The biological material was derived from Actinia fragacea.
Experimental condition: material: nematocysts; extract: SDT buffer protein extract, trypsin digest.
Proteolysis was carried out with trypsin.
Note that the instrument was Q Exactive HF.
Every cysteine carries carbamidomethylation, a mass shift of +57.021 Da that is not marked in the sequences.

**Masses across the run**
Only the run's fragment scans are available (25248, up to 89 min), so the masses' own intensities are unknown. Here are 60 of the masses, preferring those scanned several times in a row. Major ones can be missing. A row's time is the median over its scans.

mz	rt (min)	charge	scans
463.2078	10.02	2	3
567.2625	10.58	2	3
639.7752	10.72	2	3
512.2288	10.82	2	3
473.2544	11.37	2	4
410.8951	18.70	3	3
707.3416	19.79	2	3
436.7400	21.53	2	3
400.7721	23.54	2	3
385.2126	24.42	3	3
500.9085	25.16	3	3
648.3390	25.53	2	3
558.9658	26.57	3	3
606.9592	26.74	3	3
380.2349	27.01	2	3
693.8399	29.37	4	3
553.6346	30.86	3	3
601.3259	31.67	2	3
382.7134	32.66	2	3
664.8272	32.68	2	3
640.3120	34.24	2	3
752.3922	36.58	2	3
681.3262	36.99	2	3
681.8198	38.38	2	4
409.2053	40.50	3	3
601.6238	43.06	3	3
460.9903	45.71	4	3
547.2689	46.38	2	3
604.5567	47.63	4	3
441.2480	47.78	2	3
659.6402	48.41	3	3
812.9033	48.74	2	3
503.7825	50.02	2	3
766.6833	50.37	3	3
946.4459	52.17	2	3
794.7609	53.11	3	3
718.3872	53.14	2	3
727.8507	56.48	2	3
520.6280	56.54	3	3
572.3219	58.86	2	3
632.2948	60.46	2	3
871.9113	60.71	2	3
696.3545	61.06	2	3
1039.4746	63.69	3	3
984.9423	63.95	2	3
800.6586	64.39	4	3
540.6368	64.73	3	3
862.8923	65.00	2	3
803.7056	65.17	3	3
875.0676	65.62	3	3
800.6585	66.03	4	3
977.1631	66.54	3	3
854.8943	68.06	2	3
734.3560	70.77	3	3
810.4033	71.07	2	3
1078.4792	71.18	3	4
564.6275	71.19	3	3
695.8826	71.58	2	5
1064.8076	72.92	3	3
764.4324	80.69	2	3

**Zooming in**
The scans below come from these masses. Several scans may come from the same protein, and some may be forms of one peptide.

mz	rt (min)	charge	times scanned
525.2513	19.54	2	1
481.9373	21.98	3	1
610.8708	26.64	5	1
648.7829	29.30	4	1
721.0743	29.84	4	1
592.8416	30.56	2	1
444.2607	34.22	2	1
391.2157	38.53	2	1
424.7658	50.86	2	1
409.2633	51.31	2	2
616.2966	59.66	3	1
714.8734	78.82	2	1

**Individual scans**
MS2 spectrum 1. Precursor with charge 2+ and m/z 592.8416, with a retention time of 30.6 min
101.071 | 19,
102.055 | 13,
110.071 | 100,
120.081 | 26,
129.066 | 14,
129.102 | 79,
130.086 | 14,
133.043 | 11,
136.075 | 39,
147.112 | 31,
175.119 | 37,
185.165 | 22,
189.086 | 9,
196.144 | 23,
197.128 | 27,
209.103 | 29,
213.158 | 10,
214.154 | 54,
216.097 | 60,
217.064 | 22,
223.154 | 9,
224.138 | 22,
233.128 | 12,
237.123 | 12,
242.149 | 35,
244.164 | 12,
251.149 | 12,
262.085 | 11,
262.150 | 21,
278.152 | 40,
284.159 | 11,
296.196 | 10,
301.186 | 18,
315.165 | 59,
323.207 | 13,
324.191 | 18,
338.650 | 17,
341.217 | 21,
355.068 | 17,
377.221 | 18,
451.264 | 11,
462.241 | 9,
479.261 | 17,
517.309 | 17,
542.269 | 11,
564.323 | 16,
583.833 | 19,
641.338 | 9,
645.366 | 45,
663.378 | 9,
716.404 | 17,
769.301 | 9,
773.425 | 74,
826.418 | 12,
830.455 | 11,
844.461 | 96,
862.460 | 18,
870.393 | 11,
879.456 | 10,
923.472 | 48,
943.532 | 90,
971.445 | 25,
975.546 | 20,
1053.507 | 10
Assigned peaks:
175.12  y1
262.15  y2
517.31  y5
645.37  y7
716.40  y8
773.43  y9
844.46  y10
943.53  y11
242.15  b2
341.22  b3
224.14  b2-H2O
323.21  b3-H2O
324.19  b3-NH3
451.26  b5-H2O
101.07  a1
214.15  a2
583.83  prec-H2O^2
Top hit: QLVAGAGAGVVSR
P(correct): 0.99
Close rivals: none close
Source protein: Calcium-binding mitochondrial carrier protein SCaMC-2-like (LOC116294969, A0A6P8HTG8, Actinia tenebrosa)

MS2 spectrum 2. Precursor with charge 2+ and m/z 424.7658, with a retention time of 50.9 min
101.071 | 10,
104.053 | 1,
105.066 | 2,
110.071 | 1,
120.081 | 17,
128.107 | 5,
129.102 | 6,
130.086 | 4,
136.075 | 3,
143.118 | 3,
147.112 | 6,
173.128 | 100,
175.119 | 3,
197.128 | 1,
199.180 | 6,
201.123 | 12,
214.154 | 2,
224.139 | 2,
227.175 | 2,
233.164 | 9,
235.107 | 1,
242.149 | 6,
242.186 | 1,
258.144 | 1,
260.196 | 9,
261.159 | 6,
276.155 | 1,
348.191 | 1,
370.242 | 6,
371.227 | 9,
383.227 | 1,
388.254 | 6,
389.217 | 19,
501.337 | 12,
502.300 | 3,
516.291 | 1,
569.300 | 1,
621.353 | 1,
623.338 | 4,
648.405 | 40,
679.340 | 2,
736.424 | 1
Assigned peaks:
147.11  y1
260.20  y2
388.25  y3
501.34  y4
648.41  y5
201.12  b2
348.19  b3
129.10  y1-H2O
130.09  y1-NH3
242.19  y2-H2O
370.24  y3-H2O
371.23  y3-NH3
173.13  a2
214.15  int. LQ-CO
233.16  int. IF-CO
242.15  int. LQ
261.16  int. IF
389.22  int. FLQ
502.30  int. IFLQ
101.07  imm(Q)
120.08  imm(F)
Top hit: SIFLQLK
P(correct): 0.99
Close rivals: none close
Source protein: Clathrin light chain (LOC116291956, A0A6P8HQW3, Actinia tenebrosa)

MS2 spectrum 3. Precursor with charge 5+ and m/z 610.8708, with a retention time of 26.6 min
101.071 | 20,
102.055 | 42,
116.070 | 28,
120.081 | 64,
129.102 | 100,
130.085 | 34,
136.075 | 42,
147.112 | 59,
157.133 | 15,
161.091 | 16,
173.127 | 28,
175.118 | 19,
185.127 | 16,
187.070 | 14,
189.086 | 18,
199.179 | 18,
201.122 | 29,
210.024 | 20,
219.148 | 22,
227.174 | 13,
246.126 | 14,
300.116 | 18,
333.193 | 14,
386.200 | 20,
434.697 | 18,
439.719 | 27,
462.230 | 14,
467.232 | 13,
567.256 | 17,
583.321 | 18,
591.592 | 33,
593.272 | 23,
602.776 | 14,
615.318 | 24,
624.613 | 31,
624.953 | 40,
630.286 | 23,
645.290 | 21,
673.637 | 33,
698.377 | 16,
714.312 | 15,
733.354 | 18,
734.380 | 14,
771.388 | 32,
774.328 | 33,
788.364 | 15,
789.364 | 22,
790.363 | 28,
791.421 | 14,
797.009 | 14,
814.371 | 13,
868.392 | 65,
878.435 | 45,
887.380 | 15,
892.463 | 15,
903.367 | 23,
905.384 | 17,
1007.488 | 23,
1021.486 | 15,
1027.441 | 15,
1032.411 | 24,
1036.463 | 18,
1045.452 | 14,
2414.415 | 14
Assigned peaks:
147.11  y1
462.23  y3
714.31  y5
868.39  y7
434.70  y7^2
591.59  y15^3
624.61  y16^3
673.64  y17^3
189.09  b2
645.29  b6
774.33  b7
903.37  b8
1032.41  b9
129.10  y1-H2O
130.09  y1-NH3
161.09  a2
102.06  imm(E)
120.08  imm(F)
624.95  y16^3 isotope
Top hit: STNRADEEEFVSDRDDTSKPGHDWEK
P(correct): 0.90
Close rivals: none close
Source protein: Clathrin light chain (LOC116291956, A0A6P8HQW3, Actinia tenebrosa)

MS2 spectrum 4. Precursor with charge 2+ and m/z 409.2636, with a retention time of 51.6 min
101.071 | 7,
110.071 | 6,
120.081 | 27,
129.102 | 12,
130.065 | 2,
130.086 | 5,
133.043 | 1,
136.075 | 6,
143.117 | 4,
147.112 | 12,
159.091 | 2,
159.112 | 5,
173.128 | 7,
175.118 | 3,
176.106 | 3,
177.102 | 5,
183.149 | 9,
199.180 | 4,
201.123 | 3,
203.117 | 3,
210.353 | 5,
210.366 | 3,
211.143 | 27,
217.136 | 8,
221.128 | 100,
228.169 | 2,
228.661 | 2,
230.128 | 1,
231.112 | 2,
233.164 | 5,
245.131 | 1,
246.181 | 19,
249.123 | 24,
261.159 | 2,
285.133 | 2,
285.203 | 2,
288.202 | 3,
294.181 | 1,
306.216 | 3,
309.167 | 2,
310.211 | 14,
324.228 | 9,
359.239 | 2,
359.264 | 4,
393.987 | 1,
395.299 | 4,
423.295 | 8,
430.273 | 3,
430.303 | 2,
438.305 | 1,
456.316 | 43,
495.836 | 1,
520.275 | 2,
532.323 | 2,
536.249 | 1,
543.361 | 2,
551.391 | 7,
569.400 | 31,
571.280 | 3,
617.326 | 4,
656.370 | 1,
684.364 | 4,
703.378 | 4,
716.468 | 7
Assigned peaks:
147.11  y1
246.18  y2
359.26  y3
456.32  y4
228.66  y4^2
569.40  y5
285.20  y5^2
716.47  y6
249.12  b2
129.10  y1-H2O
130.09  y1-NH3
228.17  y2-H2O
438.31  y4-H2O
231.11  b2-H2O
221.13  a2
183.15  int. LP-CO
211.14  int. LP
233.16  int. FL-CO
261.16  int. FL
310.21  int. PLV
324.23  int. LPL
423.30  int. LPLV
120.08  imm(F)
Top hit: TFLPLVK
P(correct): 0.99
Close rivals: none close
Source protein: Short-chain dehydrogenase/reductase family 9C member 7-like (LOC116304338, A0A6P8IUR4, Actinia tenebrosa)

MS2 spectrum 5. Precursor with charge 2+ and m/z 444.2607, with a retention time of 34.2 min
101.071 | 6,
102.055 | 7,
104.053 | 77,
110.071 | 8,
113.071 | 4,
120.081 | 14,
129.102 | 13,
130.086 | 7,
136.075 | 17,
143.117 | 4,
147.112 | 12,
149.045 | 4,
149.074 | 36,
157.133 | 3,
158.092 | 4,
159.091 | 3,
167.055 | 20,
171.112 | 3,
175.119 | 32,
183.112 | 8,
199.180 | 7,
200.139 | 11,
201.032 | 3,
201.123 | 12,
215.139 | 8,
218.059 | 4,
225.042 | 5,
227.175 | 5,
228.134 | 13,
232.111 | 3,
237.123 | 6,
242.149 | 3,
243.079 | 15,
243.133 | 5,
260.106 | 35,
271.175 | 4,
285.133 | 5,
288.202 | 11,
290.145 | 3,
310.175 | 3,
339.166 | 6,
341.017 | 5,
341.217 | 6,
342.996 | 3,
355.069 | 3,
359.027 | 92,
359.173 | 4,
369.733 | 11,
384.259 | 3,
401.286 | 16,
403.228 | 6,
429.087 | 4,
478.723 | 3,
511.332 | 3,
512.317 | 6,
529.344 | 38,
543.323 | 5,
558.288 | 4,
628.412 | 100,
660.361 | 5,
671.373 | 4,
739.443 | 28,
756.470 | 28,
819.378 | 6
Assigned peaks:
175.12  y1
288.20  y2
401.29  y3
529.34  y4
628.41  y5
756.47  y6
260.11  b2
359.17  b3
158.09  y1-NH3
271.18  y2-NH3
384.26  y3-NH3
511.33  y4-H2O
512.32  y4-NH3
739.44  y6-NH3
243.08  b2-NH3
232.11  a2
199.18  int. II-CO
200.14  int. QV-CO
227.18  int. II
228.13  int. QV
242.15  int. QI
341.22  int. VQI
101.07  imm(Q)
104.05  imm(M)
Top hit: MQVQIIR
P(correct): 0.99
Close rivals: none close
Source protein: Mitochondrial substrate carrier family protein G-like (LOC116294398, A0A6P8HZ26, Actinia tenebrosa)

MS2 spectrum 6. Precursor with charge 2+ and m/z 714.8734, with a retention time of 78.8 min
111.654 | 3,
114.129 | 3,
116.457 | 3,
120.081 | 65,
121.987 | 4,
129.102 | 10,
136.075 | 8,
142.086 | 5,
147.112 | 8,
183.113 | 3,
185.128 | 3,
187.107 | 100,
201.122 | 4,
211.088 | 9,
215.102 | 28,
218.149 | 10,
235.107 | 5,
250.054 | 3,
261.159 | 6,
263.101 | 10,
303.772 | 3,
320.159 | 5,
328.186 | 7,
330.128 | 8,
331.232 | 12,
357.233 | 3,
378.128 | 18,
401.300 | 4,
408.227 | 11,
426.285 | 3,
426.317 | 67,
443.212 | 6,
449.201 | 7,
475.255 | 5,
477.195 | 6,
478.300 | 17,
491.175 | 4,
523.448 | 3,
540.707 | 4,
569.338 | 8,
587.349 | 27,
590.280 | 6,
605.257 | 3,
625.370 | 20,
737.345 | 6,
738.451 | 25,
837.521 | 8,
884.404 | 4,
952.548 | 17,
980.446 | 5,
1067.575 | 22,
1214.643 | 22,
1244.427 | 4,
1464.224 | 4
Assigned peaks:
147.11  y1
218.15  y2
331.23  y3
478.30  y4
625.37  y5
738.45  y6
837.52  y7
952.55  y8
1067.58  y9
1214.64  y10
215.10  b2
477.20  b4
129.10  y1-H2O
201.12  y2-NH3
187.11  a2
449.20  a4
185.13  int. LA
235.11  int. FD-CO
261.16  int. IF
263.10  int. FD
328.19  int. DVI
330.13  int. DDV
378.13  int. FDD
408.23  int. IFF
443.21  int. DDVI
475.26  int. DVIF
120.08  imm(F)
Top hit: DVFDDVIFFLAK
P(correct): 0.99
Close rivals: none close
Source protein: Pre-mRNA-processing factor 40 homolog B-like (LOC116307888, A0A6P8JBK3, Actinia tenebrosa)

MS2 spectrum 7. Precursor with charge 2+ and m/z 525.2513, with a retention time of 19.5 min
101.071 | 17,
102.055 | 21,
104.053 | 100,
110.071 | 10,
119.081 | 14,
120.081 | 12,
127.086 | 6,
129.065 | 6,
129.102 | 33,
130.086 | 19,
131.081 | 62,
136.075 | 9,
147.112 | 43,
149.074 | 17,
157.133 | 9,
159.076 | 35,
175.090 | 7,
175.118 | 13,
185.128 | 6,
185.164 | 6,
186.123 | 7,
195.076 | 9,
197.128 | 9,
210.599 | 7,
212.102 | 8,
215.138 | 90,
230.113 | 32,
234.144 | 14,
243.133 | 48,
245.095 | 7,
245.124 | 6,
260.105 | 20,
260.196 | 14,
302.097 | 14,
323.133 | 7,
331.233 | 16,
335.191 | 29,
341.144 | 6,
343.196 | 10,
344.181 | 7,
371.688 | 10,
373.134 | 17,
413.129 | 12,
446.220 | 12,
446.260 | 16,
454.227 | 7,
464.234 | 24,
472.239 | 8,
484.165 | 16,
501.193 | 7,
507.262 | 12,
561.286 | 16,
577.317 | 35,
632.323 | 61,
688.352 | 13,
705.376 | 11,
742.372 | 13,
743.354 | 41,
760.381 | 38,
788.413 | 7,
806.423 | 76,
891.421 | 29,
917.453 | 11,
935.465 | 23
Assigned peaks:
147.11  y1
260.20  y2
331.23  y3
446.26  y4
561.29  y5
632.32  y6
760.38  y7
891.42  y8
159.08  b2
129.10  y1-H2O
130.09  y1-NH3
742.37  y7-H2O
743.35  y7-NH3
371.69  y7-H2O^2
131.08  a2
302.10  int. ADD
373.13  int. ADDA
101.07  imm(Q)
104.05  imm(M)
Top hit: SAMQADDAIK
P(correct): 0.99
Close rivals: none close
Source protein: Mitochondrial substrate carrier family protein G-like (LOC116294398, A0A6P8HZ26, Actinia tenebrosa)
Likely also present: LETQLETSK, 2+, precursor 524.78. Ions: y2 234.14, b2 243.13, y3 335.19, b3 344.18, y4 464.23, b4 472.24, y5 577.32, y6 705.38, y7 806.42, y8 935.47

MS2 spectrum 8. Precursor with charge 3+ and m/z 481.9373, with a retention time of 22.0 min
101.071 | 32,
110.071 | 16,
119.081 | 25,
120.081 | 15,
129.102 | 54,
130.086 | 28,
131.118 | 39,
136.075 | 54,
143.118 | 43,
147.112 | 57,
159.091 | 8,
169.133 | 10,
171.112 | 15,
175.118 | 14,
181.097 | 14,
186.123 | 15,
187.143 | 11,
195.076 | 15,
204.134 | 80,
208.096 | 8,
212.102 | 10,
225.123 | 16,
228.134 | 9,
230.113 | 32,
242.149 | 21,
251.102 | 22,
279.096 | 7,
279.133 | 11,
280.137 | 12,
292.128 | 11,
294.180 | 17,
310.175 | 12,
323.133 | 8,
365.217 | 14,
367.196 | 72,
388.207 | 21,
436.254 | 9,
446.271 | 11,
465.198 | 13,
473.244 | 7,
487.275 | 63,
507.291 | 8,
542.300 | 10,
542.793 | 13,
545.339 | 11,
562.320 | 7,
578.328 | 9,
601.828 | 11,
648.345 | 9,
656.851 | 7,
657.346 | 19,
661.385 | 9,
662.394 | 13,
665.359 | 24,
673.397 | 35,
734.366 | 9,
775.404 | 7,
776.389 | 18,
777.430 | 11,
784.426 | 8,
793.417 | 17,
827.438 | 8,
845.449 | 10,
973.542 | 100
Assigned peaks:
147.11  y1
310.18  y2
662.39  y5
777.43  y6
973.54  y8
487.28  y8^2
601.83  y10^2
242.15  b2
129.10  y1-H2O
130.09  y1-NH3
542.30  y9-H2O^2
542.79  y9-NH3^2
656.85  y11-H2O^2
657.35  y11-NH3^2
225.12  b2-NH3
101.07  imm(Q)
136.08  imm(Y)
Top hit: LQTQPVDRPVYK
P(correct): 0.99
Close rivals: none close
Source protein: Mitochondrial substrate carrier family protein G-like (LOC116294398, A0A6P8HZ26, Actinia tenebrosa)

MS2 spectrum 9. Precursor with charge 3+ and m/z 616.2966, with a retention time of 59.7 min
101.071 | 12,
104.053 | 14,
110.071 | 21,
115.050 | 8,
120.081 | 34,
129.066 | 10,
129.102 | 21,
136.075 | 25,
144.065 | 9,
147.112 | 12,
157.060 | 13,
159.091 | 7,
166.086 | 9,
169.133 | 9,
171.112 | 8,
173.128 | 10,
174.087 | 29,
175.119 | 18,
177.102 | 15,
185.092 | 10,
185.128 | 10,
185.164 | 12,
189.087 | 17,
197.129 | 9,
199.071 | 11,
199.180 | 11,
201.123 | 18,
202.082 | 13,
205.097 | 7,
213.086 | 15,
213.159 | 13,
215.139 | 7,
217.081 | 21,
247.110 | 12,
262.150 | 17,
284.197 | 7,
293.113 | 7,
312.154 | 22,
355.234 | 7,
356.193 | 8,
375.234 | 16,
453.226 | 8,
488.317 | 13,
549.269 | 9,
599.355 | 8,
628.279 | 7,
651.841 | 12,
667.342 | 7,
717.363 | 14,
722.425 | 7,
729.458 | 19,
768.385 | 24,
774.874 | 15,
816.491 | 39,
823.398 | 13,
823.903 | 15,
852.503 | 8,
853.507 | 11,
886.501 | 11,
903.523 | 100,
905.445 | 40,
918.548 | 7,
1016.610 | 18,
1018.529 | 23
Assigned peaks:
175.12  y1
375.23  y3
667.34  y5
768.39  y6
905.45  y7
453.23  y7^2
1018.53  y8
651.84  y11^2
717.36  y12^2
774.87  y13^2
823.40  y14^2
549.27  y14^3
202.08  b2
174.09  a2
104.05  imm(M)
110.07  imm(H)
136.08  imm(Y)
823.90  y14^2 isotope
Top hit: NSPDMGNILHTYESLR
P(correct): 0.99
Close rivals: none close
Source protein: TOM1-like protein 2 isoform X1 (LOC116306054, A0A6P8IXP1, Actinia tenebrosa)

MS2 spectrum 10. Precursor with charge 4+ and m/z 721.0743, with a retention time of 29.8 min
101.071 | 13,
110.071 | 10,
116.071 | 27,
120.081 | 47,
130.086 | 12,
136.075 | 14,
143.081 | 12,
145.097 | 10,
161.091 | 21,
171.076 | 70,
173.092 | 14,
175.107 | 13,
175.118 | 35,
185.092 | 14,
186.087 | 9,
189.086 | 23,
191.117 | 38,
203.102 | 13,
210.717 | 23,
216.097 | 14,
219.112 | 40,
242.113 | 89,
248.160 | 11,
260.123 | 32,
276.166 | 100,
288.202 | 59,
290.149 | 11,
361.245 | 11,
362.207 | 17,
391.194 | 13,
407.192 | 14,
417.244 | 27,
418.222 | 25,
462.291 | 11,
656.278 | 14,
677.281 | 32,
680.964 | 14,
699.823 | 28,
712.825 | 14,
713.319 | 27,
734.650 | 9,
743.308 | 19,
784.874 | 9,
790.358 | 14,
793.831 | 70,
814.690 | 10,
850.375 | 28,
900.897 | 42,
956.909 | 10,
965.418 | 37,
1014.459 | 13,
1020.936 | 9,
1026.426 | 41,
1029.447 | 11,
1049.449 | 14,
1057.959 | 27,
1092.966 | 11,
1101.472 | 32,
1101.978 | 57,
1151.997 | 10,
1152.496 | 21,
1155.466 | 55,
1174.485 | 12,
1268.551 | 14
Assigned peaks: no assignments
Top hit: no reliable match

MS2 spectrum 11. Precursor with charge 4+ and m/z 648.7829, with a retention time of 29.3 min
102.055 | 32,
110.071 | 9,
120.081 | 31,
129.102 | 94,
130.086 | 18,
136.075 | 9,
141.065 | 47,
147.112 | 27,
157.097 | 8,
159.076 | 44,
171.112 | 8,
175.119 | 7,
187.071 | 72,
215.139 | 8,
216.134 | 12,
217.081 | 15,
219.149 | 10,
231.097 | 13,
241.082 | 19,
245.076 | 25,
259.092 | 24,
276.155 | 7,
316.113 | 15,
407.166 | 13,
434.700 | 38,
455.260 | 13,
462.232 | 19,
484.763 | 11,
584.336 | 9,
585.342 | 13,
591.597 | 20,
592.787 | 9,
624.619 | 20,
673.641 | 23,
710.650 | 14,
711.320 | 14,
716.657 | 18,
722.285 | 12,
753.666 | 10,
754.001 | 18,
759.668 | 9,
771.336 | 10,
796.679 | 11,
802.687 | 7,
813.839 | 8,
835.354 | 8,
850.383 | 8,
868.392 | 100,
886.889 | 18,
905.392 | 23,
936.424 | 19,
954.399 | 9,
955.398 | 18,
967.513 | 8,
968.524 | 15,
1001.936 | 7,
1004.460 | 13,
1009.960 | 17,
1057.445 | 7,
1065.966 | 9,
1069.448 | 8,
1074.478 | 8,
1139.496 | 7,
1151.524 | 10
Compared with scan 3, this peptide measures about 458.22 Da lighter. The peaks in common include that scan's y1, y3, y7, y7^2, y15^3, y16^3 and y17^3. Moved by the same mass: that scan's b6 to 187.07 (b2 here), b7 to 316.11 (b3 here).
Assigned peaks:
147.11  y1
276.16  y2
462.23  y3
771.34  y6
868.39  y7
434.70  y7^2
592.79  y10^2
886.89  y15^2
591.60  y15^3
936.42  y16^2
624.62  y16^3
1009.96  y17^2
673.64  y17^3
1074.48  y18^2
716.66  y18^3
759.67  y19^3
802.69  y20^3
187.07  b2
316.11  b3
129.10  y1-H2O
130.09  y1-NH3
850.38  y7-H2O
159.08  a2
216.13  int. SK
217.08  int. DT
231.10  int. EE-CO
241.08  int. EE-H2O
245.08  int. DE
259.09  int. EE
407.17  int. PGHD
722.29  int. PGHDWE
102.06  imm(E)
110.07  imm(H)
120.08  imm(F)
Top hit: ADEEEFVSDRDDTSKPGHDWEK
P(correct): 0.99
Close rivals: none close
Source protein: Clathrin light chain (LOC116291956, A0A6P8HQW3, Actinia tenebrosa)

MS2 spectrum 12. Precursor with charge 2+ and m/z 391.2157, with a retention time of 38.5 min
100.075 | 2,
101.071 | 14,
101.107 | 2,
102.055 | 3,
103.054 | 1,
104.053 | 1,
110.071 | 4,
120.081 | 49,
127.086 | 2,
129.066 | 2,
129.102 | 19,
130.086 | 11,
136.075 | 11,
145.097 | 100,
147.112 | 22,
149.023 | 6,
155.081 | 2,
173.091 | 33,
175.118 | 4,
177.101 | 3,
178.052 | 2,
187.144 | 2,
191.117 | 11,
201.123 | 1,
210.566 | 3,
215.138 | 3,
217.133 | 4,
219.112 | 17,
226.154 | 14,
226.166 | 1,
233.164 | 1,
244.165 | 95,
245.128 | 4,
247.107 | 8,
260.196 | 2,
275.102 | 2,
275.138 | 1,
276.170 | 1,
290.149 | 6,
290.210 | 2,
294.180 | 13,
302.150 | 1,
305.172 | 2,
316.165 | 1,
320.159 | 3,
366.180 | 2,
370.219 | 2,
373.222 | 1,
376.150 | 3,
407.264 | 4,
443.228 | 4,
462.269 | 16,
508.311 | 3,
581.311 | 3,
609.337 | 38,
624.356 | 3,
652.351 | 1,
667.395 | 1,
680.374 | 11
Assigned peaks: no assignments
Top hit: no peptide assigned

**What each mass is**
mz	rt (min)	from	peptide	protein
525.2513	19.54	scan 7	SAMQADDAIK	Mitochondrial substrate carrier family protein G-like (A0A6P8HZ26)
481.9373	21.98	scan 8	LQTQPVDRPVYK	Mitochondrial substrate carrier family protein G-like (A0A6P8HZ26)
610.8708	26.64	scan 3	STNRADEEEFVSDRDDTSKPGHDWEK	Clathrin light chain (A0A6P8HQW3)
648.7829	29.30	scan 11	ADEEEFVSDRDDTSKPGHDWEK	Clathrin light chain (A0A6P8HQW3)
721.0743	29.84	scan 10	not assigned	-
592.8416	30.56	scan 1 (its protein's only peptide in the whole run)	QLVAGAGAGVVSR	Calcium-binding mitochondrial carrier protein SCaMC-2-like (A0A6P8HTG8) (rests on one peptide)
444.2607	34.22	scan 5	MQVQIIR	Mitochondrial substrate carrier family protein G-like (A0A6P8HZ26)
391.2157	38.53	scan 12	not assigned	-
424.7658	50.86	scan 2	SIFLQLK	Clathrin light chain (A0A6P8HQW3)
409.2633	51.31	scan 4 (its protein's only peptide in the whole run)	TFLPLVK	Short-chain dehydrogenase/reductase family 9C member 7-like (A0A6P8IUR4) (rests on one peptide)
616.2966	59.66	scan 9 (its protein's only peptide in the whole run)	NSPDMGNILHTYESLR	TOM1-like protein 2 isoform X1 (A0A6P8IXP1) (rests on one peptide)
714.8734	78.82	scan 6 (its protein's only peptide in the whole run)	DVFDDVIFFLAK	Pre-mRNA-processing factor 40 homolog B-like (A0A6P8JBK3) (rests on one peptide)

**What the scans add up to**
- Scans 2, 3 and 11: 3 peptides of Clathrin light chain (LOC116291956, A0A6P8HQW3, Actinia tenebrosa). These scans cover residues 140-165 and 188-194 of its 201 residues.
- Scans 5, 7 and 8: 3 peptides of Mitochondrial substrate carrier family protein G-like (LOC116294398, A0A6P8HZ26, Actinia tenebrosa). These scans cover residues 55-66, 152-158 and 253-262 of its 318 residues.